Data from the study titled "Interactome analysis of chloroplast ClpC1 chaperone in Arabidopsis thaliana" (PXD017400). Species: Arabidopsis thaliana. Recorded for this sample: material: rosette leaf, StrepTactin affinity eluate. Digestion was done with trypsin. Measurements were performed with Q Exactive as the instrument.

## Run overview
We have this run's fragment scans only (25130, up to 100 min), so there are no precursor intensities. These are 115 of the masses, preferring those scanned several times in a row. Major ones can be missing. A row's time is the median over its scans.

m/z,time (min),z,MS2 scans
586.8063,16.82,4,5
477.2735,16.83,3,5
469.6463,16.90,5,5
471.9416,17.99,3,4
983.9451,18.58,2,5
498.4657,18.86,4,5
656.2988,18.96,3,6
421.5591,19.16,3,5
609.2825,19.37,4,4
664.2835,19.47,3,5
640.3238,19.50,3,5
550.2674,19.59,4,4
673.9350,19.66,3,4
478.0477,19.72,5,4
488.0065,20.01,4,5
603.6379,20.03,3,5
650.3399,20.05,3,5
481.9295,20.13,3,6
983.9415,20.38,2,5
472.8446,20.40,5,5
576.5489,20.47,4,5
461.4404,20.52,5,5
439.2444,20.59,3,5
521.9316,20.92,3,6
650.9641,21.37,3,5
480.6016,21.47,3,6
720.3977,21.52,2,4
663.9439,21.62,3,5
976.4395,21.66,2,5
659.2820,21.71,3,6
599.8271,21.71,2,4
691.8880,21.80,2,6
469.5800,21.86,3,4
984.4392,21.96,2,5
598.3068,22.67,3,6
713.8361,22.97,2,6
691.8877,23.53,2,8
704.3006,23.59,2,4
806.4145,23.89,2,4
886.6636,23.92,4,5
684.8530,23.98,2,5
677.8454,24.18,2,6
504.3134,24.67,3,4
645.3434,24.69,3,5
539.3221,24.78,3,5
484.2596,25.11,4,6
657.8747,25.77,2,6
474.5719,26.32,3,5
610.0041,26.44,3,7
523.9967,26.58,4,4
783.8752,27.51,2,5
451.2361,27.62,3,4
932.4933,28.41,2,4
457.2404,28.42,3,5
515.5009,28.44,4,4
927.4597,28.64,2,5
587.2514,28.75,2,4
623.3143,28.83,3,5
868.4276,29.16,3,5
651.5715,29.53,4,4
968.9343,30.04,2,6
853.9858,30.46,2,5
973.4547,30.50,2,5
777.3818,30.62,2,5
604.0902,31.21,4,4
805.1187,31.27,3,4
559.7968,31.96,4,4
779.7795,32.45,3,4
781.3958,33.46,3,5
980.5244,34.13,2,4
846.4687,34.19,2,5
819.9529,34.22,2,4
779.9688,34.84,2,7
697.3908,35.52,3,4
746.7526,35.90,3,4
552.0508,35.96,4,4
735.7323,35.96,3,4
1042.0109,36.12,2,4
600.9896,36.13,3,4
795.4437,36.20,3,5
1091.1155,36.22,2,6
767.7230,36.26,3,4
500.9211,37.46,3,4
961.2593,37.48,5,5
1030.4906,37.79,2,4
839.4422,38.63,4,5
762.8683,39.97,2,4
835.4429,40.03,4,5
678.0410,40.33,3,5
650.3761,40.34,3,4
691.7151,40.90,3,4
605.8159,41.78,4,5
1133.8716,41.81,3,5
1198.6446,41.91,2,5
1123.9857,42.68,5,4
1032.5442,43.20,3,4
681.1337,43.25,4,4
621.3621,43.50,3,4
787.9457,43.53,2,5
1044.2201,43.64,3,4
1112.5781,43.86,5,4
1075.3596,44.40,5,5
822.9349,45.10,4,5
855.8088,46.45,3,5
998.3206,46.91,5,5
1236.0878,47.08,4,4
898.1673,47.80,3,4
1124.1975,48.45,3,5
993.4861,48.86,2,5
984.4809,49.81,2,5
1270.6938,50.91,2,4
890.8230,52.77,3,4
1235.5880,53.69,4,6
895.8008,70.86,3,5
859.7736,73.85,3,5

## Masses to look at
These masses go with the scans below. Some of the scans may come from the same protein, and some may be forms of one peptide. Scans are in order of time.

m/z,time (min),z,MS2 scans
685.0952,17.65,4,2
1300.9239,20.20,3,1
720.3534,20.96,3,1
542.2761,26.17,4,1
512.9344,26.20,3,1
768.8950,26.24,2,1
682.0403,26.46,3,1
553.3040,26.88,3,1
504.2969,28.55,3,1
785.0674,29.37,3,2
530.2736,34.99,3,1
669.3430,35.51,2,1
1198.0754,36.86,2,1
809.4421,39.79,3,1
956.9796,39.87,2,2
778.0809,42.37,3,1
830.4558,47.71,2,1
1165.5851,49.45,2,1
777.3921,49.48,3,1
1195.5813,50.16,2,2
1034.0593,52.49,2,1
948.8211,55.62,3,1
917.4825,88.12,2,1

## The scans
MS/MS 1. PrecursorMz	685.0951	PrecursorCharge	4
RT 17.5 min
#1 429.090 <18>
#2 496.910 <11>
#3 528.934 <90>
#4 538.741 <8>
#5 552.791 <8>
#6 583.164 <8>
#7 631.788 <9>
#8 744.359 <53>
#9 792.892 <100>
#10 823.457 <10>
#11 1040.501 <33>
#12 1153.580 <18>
Fragment assignments: 528.934 [y16^3]; 631.788 [y13^2]; 744.359 [y15^2]; 792.892 [y16^2]; 1040.501 [b11]; 1153.580 [b12]
Proposed sequence: IGTHGTSLESGIPPKADGSEGRPSSSGR
Match confidence: low, 60%
Could also be: none found

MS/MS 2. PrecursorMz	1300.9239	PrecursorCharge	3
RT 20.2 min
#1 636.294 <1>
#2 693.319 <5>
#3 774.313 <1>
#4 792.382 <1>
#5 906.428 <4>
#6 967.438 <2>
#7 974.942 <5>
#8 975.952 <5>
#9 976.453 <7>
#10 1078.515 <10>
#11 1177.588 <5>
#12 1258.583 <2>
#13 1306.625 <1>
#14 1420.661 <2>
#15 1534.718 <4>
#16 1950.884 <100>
Fragment assignments: 792.382 [y7]; 967.438 [b17-17^2]; 975.952 [b17^2]; 976.453 [b17^2+i]; 1950.884 [b17]
Proposed sequence: SNGELQDQYQRPSTMQSPNSEMLSSSEPTEPEVFA
Match confidence: low, 50%
Could also be: C(+57.02)DEC(+57.02)GPVLHVEC(+57.02)ALGSFRNMRQGYTFMTQHGNK via the M+1 peak - very low, 10%

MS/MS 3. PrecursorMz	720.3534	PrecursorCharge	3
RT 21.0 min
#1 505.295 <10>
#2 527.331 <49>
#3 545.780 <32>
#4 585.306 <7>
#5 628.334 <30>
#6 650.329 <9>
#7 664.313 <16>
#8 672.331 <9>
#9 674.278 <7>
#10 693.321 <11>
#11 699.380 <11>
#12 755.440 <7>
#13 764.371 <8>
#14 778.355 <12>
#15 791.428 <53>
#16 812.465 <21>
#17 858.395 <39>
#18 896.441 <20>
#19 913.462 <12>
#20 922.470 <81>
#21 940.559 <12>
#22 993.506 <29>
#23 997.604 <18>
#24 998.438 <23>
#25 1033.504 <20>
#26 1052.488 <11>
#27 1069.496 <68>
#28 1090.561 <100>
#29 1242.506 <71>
Fragment assignments: 505.295 [y5]; 545.780 [y11^2]; 585.306 [b6]; 672.331 [b7]; 791.428 [y8]; 858.395 [b9]; 922.470 [y9]; 993.506 [y10]; 1069.496 [b11]; 1090.561 [y11]
Proposed sequence: IAQGSQSADPNPAMASQTASVK
Match confidence: high, 90%
Could also be: none found

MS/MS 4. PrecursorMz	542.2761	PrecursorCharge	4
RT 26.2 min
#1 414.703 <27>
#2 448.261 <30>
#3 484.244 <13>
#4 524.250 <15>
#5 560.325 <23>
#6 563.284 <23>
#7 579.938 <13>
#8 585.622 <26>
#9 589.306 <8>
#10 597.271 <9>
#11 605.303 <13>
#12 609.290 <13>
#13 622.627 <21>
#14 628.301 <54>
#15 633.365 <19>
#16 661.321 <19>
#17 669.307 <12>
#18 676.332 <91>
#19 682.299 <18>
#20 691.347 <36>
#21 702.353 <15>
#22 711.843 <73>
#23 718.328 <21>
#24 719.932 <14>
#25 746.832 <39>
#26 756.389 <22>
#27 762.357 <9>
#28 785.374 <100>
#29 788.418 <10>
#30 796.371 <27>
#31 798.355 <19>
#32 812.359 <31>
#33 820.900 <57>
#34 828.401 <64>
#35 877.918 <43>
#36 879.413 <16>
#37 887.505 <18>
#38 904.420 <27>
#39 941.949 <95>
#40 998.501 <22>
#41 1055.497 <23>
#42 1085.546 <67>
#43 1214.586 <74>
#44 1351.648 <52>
Fragment assignments: 414.703 [y7^2]; 448.261 [y4]; 563.284 [y5]; 585.622 [y16^3]; 609.290 [y17^3]; 628.301 [y18^3]; 661.321 [y19^3]; 676.332 [y12^2]; 691.347 [y6]; 711.843 [y13^2]; 785.374 [y14^2]; 820.900 [y15^2]; 828.401 [y7]; 877.918 [y16^2]; 879.413 [b18-18^2]; 904.420 [y17-18^2]; 941.949 [y18^2]; 998.501 [y9]; 1085.546 [y10]; 1214.586 [y11]; 1351.648 [y12]
Proposed sequence: AIVGANAFAHESGIHQDGMLK
Match confidence: very high, 99%
Could also be: none found

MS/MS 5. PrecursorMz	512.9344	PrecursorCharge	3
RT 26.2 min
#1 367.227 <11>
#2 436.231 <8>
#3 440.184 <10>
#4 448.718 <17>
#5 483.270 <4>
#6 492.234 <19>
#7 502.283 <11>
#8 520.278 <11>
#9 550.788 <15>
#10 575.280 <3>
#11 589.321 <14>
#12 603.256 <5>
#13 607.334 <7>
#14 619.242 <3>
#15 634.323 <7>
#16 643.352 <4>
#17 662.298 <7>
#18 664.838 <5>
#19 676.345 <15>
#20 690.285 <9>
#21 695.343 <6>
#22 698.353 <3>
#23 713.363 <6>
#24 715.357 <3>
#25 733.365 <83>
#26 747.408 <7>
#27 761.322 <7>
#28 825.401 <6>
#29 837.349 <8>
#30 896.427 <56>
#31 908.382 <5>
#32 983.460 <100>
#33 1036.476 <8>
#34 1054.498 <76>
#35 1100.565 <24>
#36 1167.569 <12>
Fragment assignments: 448.718 [y8^2]; 492.234 [y9^2]; 502.283 [y4]; 676.345 [y6]; 715.357 [y7-18]; 733.365 [y7]; 896.427 [y8]; 983.460 [y9]; 1036.476 [y10-18]; 1054.498 [y10]; 1167.569 [y11]
Proposed sequence: AALNLASYGSSHAFK
Match confidence: very high, 99%
Could also be: none found

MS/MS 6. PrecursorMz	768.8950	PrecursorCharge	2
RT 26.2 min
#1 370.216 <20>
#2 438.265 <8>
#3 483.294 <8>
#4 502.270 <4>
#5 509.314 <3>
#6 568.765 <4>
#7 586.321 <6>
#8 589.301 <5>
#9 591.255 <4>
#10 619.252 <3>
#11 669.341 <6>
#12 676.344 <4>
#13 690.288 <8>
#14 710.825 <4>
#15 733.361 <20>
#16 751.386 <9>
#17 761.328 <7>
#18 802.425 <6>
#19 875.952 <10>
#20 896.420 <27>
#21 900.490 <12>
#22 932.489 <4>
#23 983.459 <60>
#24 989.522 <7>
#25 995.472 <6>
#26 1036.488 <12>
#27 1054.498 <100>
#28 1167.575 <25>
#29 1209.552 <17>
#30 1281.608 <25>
The same neutral mass as scan 5, in a different charge state and at about the same time. The peaks in common include that scan's y4, y6, y7, y8, y9, y10 and y11.
Fragment assignments: 370.216 [b4]; 483.294 [b5]; 502.270 [y4]; 589.301 [y5]; 676.344 [y6]; 733.361 [y7]; 896.420 [y8]; 983.459 [y9]; 1036.488 [y10-18]; 1054.498 [y10]; 1167.575 [y11]; 1281.608 [y12]
Proposed sequence: AALNLASYGSSHAFK
Match confidence: very high, 99%
Could also be: none found

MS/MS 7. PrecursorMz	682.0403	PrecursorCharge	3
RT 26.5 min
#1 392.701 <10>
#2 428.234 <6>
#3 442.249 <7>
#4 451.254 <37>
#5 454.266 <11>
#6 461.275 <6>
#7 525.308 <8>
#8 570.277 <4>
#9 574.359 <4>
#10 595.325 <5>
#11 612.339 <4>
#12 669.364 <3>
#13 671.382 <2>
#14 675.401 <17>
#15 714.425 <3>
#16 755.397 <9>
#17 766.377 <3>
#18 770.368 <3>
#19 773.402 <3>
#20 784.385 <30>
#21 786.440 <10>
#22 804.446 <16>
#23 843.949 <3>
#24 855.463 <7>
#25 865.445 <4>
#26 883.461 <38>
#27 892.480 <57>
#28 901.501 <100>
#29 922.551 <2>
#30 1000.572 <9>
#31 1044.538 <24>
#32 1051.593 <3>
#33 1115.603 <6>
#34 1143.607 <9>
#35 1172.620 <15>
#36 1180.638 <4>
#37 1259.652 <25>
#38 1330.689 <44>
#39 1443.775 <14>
Fragment assignments: none
Proposed sequence: unassigned

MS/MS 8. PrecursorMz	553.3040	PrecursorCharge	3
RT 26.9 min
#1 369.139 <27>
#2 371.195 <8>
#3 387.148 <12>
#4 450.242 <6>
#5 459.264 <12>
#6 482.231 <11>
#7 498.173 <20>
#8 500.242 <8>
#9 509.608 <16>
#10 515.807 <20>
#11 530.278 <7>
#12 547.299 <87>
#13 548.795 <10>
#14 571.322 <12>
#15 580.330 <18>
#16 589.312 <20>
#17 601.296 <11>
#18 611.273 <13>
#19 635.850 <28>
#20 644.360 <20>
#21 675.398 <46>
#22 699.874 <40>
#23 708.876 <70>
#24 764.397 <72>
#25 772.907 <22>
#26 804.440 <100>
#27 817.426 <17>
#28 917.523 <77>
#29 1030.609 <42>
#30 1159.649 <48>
Fragment assignments: 371.195 [b3]; 450.242 [y3]; 459.264 [y7^2]; 482.231 [b4-17]; 515.807 [y8^2]; 530.278 [y4-17]; 547.299 [y4]; 571.322 [y9-18^2]; 580.330 [y9^2]; 611.273 [b5-17]; 635.850 [y10-17^2]; 644.360 [y10^2]; 675.398 [y5]; 699.874 [y11-18^2]; 708.876 [y11^2]; 764.397 [y12-17^2]; 772.907 [y12^2]; 804.440 [y6]; 917.523 [y7]; 1030.609 [y8]; 1159.649 [y9]
Proposed sequence: LQEQELIEKPFQR
Match confidence: very high, 99%
Could also be: none found

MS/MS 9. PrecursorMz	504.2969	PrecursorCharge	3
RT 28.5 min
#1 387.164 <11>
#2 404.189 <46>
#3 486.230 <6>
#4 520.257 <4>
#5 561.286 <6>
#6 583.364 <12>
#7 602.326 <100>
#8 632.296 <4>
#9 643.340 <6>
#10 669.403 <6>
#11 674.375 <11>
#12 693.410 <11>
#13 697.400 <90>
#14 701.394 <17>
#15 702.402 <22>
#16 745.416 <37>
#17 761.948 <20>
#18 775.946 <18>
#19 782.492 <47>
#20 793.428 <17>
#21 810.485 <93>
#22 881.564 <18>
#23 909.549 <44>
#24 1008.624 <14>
Fragment assignments: 387.164 [y4-17]; 404.189 [y4]; 486.230 [y5-17]; 602.326 [y6]; 669.403 [a6]; 697.400 [b6]; 701.394 [y7]; 782.492 [a7]; 810.485 [b7]; 909.549 [b8]; 1008.624 [b9]
Proposed sequence: LRELANLVVVGGDR
Match confidence: high, 90%
Could also be: none found

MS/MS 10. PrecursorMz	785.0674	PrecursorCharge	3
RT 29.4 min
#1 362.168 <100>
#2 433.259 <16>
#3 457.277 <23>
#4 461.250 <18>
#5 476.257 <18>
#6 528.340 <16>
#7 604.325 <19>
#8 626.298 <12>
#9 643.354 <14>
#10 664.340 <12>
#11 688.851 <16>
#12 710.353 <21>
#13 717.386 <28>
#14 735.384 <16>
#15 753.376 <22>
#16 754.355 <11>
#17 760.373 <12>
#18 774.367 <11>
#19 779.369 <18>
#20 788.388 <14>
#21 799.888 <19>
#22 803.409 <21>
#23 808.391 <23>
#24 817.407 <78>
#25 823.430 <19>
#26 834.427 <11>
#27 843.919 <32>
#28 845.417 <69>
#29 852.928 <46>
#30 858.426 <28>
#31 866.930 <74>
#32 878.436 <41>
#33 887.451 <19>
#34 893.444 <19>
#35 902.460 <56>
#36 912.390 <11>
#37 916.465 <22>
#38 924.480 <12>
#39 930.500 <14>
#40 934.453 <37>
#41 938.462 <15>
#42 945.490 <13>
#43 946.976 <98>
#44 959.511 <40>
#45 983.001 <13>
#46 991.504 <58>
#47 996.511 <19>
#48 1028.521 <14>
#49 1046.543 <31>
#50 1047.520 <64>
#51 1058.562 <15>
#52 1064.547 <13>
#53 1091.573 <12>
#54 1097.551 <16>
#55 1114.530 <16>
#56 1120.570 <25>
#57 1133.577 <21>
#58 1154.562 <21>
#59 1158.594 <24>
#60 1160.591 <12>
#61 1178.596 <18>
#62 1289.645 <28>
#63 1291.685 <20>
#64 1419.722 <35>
Fragment assignments: 362.168 [b3]; 760.373 [y7]; 788.388 [b14-18^2]; 834.427 [y15^2]; 852.928 [b15-17^2]; 934.453 [y9]; 938.462 [y17-17^2]; 946.976 [y17^2]; 983.001 [b17^2]; 996.511 [y18^2]; 1046.543 [b9-18]; 1047.520 [y10]; 1064.547 [b9]; 1160.591 [b10-18]; 1178.596 [b10]; 1289.645 [y12]; 1419.722 [b12]
Proposed sequence: FDVVPQHIQNQLSSKDQEVAA
Match confidence: high, 90%
Could also be: none found

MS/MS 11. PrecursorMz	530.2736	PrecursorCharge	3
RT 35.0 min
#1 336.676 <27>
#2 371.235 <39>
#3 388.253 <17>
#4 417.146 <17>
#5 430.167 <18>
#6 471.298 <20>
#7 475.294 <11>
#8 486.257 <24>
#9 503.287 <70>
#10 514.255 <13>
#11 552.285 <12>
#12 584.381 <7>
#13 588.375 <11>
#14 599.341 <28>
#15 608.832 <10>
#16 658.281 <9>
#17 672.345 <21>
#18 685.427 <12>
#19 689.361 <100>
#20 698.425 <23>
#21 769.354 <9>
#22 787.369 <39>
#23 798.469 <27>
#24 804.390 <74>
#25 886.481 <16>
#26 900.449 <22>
Fragment assignments: 336.676 [y5-17^2]; 371.235 [b3]; 388.253 [y3]; 486.257 [y4-17]; 503.287 [y4]; 599.341 [b5]; 672.345 [y5-17]; 689.361 [y5]; 787.369 [y6-17]; 804.390 [y6]; 900.449 [b7]
Proposed sequence: IKELDWDWDQLK
Match confidence: very high, 99%
Could also be: none found

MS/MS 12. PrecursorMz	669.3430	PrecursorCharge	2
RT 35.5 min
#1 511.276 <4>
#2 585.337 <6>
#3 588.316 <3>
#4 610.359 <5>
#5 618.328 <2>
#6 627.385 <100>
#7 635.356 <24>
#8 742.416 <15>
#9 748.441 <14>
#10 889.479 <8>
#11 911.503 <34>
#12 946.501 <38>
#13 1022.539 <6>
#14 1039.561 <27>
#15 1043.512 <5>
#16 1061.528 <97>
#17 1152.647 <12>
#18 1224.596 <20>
Fragment assignments: 610.359 [y5-17]; 627.385 [y5]; 742.416 [y6]; 889.479 [y7]; 946.501 [y8]; 1043.512 [y9-18]; 1061.528 [y9]; 1224.596 [y10]
Proposed sequence: LYDGFDPILER
Match confidence: very high, 99%
Could also be: none found

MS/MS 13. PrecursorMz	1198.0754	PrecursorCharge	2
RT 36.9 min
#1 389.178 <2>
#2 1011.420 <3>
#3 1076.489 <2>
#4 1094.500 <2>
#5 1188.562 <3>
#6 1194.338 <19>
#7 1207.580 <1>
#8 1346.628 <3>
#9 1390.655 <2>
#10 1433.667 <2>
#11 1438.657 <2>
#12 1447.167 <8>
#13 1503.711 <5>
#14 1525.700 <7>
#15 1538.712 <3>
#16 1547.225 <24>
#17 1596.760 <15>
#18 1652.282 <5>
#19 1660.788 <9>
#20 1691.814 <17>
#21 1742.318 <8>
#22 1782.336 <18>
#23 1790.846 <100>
Fragment assignments: none
Proposed sequence: unknown

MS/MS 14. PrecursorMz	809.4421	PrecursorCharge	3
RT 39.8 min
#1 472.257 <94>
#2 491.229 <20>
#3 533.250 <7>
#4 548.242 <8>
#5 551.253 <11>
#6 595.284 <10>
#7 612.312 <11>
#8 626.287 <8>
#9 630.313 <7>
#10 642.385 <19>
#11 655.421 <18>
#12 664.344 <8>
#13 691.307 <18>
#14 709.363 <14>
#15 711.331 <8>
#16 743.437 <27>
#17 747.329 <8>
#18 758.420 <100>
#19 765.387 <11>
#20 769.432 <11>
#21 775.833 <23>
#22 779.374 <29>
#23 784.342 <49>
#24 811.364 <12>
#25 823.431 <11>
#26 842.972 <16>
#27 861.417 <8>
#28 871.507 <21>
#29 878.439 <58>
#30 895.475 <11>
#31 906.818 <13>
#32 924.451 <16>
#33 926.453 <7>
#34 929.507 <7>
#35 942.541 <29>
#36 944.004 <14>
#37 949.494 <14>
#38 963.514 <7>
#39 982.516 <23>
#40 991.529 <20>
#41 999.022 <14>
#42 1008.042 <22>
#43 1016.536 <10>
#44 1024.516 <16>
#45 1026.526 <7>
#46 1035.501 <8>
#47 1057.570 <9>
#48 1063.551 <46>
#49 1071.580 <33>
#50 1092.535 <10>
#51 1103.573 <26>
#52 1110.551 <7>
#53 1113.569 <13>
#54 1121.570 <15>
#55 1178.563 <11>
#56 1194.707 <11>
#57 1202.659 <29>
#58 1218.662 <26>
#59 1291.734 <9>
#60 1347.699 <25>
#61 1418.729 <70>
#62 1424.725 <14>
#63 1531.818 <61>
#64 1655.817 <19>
Fragment assignments: 612.312 [internal-PEQTR]; 758.420 [y6]; 765.387 [b7-17]; 871.507 [y7]; 942.541 [y8]; 944.004 [y16^2]; 999.022 [y17-18^2]; 1008.042 [y17^2]; 1063.551 [y18-17^2]; 1071.580 [y9]; 1218.662 [y10]; 1347.699 [y11]; 1418.729 [y12]; 1531.818 [y13]
Proposed sequence: GILQQNQIIAEFEALPEQTRK
Match confidence: very high, 99%
Could also be: none found

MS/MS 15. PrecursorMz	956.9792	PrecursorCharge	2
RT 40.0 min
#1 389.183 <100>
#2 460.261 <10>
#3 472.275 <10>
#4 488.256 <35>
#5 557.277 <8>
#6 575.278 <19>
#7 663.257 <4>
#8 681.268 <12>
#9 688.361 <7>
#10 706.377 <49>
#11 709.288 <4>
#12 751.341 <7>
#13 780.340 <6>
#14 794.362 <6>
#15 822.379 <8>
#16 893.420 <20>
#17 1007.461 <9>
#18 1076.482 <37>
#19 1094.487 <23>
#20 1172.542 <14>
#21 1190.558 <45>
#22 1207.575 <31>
Fragment assignments: none
Proposed sequence: not identified

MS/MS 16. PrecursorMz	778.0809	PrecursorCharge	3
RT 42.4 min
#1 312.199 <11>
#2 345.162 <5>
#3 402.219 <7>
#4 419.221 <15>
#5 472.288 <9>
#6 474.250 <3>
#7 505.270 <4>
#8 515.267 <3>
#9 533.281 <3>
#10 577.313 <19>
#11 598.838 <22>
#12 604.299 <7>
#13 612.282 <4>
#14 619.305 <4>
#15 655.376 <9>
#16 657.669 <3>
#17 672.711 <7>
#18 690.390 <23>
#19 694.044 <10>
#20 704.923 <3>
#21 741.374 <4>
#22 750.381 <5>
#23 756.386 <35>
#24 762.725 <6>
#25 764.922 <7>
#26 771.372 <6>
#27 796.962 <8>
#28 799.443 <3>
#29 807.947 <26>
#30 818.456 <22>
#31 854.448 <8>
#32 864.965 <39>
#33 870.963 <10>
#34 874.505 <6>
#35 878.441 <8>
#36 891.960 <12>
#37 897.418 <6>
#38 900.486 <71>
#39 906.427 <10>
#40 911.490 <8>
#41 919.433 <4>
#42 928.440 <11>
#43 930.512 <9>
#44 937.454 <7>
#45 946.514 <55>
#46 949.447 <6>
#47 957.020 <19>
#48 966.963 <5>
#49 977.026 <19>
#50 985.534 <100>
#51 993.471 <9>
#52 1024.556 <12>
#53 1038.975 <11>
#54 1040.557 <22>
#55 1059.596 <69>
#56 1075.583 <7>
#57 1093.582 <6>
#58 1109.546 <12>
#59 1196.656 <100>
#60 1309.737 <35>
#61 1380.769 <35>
Fragment assignments: 345.162 [b3-18]; 402.219 [y3-17]; 515.267 [b5-18]; 533.281 [b5]; 577.313 [y5]; 598.838 [y10^2]; 604.299 [b6]; 655.376 [y11^2]; 690.390 [y6]; 799.443 [y14-17^2]; 807.947 [y14^2]; 818.456 [y7]; 864.965 [y15^2]; 891.960 [y16-17^2]; 900.486 [y16^2]; 946.514 [y8]; 957.020 [y17^2]; 977.026 [y18-17^2]; 985.534 [y18^2]; 1040.557 [y19-18^2]; 1059.596 [y9]; 1196.656 [y10]; 1309.737 [y11]; 1380.769 [y12]
Proposed sequence: FSQGLANSFALHLQQLSAPFR
Match confidence: very high, 99%
Could also be: none found

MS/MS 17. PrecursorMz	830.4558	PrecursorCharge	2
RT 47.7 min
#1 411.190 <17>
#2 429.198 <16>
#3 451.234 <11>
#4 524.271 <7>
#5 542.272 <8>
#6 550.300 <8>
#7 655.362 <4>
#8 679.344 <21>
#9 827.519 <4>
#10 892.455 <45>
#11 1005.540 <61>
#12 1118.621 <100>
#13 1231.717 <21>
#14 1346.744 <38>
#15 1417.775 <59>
Fragment assignments: 411.190 [b4-18]; 429.198 [b4]; 524.271 [b5-18]; 542.272 [b5]; 655.362 [b6]; 679.344 [b12^2]; 1005.540 [y9]; 1118.621 [y10]; 1231.717 [y11]; 1417.775 [y13]
Proposed sequence: EIGELIARAM(+15.99)EKVGK
Match confidence: high, 90%
Could also be: none found

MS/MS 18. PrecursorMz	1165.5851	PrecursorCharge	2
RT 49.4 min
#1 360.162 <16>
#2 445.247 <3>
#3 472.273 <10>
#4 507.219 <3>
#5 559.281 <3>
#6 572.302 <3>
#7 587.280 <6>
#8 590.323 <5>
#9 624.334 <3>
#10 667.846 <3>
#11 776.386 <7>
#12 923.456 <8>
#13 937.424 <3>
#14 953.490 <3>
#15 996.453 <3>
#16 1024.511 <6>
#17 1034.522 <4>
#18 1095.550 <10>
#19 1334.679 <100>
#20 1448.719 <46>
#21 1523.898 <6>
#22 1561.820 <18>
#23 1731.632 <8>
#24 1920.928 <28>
Fragment assignments: 572.302 [y5-18]; 587.280 [internal-PDFLN]; 590.323 [y5]; 667.846 [y12^2]; 776.386 [y6]; 923.456 [y7]; 1024.511 [y8]; 1034.522 [y18^2]; 1095.550 [y9]; 1334.679 [y12]; 1448.719 [y13]; 1561.820 [y14]; 1920.928 [y17]
Proposed sequence: VYFPDFLNPAAATFWSNEIK
Match confidence: very high, 99%
Could also be: none found

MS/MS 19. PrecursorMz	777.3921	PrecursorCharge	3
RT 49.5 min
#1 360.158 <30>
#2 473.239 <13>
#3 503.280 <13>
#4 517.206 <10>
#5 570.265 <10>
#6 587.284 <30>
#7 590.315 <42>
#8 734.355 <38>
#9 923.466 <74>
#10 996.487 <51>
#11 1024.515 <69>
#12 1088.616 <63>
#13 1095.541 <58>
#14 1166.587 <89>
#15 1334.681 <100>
The same neutral mass as scan 18, at another charge and at about the same time. Recurring here: that scan's y5, y7, y8, y9 and y12.
Fragment assignments: 360.158 [internal-FPD]; 473.239 [internal-PDFL]; 503.280 [y4]; 517.206 [internal-WSNE]; 587.284 [internal-PDFLN]; 590.315 [y5]; 923.466 [y7]; 996.487 [b8]; 1024.515 [y8]; 1095.541 [y9]; 1166.587 [y10]; 1334.681 [y12]
Proposed sequence: VYFPDFLNPAAATFWSNEIK
Match confidence: high, 90%
Could also be: none found

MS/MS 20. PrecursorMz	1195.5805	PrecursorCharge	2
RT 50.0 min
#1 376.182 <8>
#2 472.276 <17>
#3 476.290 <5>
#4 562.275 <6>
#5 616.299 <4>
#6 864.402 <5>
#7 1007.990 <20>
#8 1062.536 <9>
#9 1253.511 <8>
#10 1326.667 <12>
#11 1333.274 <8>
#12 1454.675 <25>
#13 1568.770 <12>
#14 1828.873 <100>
Fragment assignments: 376.182 [b3]; 562.275 [b4]; 1007.990 [y17^2]; 1062.536 [y10]; 1326.667 [y12]; 1568.770 [y14]; 1828.873 [y16]
Proposed sequence: FEVWPYLETYTEDAAVELSK
Match confidence: high, 90%
Could also be: none found

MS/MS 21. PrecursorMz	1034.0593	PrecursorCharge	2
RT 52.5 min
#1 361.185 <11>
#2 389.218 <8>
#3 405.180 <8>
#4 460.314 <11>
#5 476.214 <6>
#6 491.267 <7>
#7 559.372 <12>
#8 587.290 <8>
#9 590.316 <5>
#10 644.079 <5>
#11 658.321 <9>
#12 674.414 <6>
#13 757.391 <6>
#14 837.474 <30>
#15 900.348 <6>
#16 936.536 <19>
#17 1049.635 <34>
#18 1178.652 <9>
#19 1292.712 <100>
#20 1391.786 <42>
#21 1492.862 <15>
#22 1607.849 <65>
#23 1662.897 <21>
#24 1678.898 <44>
Fragment assignments: 361.185 [internal-AAFA]; 389.218 [b4]; 405.180 [internal-AFAD]; 460.314 [y4]; 559.372 [y5]; 658.321 [b7-18]; 674.414 [y6]; 757.391 [b8-18]; 837.474 [y7]; 936.536 [y8]; 1049.635 [y9]; 1178.652 [y10]; 1292.712 [y11]; 1391.786 [y12]; 1607.849 [y14]; 1678.898 [y15]
Proposed sequence: VAAFADTVNELVYDVLISK
Match confidence: very high, 99%
Could also be: none found

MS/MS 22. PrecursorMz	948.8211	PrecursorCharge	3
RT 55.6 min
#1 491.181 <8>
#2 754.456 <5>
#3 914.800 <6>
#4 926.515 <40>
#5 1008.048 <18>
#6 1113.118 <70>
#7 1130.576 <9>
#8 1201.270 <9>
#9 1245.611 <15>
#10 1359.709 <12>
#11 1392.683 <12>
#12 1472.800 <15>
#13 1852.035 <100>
Fragment assignments: 491.181 [b4]; 926.515 [y16^2]; 1008.048 [y17^2]; 1113.118 [y19^2]; 1130.576 [y9]; 1245.611 [y10]; 1852.035 [y16]
Proposed sequence: (+42.01)-SM(+15.99)VDEPLYPIAVLIDELKNDDIQR
Match confidence: high, 90%
Could also be: none found

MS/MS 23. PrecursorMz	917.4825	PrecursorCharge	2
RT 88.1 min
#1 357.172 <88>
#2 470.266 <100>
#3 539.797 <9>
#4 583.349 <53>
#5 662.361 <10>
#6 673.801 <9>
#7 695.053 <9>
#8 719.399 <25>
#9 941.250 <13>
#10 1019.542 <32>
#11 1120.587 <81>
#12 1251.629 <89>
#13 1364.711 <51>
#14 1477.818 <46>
Fragment assignments: 470.266 [b4]; 583.349 [b5]; 1251.629 [y10]; 1364.711 [y11]; 1477.818 [y12]
Proposed sequence: NLELIFC(+57.02)DLDQIGKR
Match confidence: low, 60%
Could also be: none found

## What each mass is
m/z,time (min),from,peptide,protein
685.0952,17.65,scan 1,IGTHGTSLESGIPPKADGSEGRPSSSGR (uncertain),"BIG5, if the peptide is right"
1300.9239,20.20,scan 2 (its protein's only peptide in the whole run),SNGELQDQYQRPSTMQSPNSEMLSSSEPTEPEVFA (uncertain),"Uncharacterized protein (A0A178U8E8), if the peptide is right (rests on one peptide)"
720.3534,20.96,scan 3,IAQGSQSADPNPAMASQTASVK,BIG5
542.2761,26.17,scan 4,AIVGANAFAHESGIHQDGMLK,IPMS1 (or a close relative)
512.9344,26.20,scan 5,AALNLASYGSSHAFK,RNJ
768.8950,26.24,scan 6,AALNLASYGSSHAFK,RNJ
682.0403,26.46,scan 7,unassigned,-
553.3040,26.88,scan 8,LQEQELIEKPFQR,ABCF5
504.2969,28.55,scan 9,LRELANLVVVGGDR,SUS1
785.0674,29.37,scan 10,FDVVPQHIQNQLSSKDQEVAA,CPEFG
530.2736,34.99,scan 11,IKELDWDWDQLK,CARB
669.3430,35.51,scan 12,LYDGFDPILER,SPS1
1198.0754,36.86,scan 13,unassigned,-
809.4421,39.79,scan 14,GILQQNQIIAEFEALPEQTRK,SUS1
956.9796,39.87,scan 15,unassigned,-
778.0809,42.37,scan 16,FSQGLANSFALHLQQLSAPFR,At5g46580
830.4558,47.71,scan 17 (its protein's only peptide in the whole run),EIGELIARAM(+15.99)EKVGK,At3g13860 (rests on one peptide)
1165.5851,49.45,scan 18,VYFPDFLNPAAATFWSNEIK,Maltase (A0A7G2FDZ4)
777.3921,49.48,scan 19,VYFPDFLNPAAATFWSNEIK,Maltase (A0A7G2FDZ4)
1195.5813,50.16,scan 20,FEVWPYLETYTEDAAVELSK,SUS1
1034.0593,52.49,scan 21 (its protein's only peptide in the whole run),VAAFADTVNELVYDVLISK,COG7 (rests on one peptide)
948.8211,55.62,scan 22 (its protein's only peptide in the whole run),(+42.01)-SM(+15.99)VDEPLYPIAVLIDELKNDDIQR,PP2AA3 (rests on one peptide)
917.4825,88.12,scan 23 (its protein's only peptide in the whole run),NLELIFC(+57.02)DLDQIGKR (uncertain),"ENGD-2, if the peptide is right (rests on one peptide)"

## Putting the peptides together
- Scans 9, 14 and 20: 3 peptides of Sucrose synthase 1 (SUS1, P49040). These scans cover residues 42-62, 383-402 and 600-613 of its 808 residues.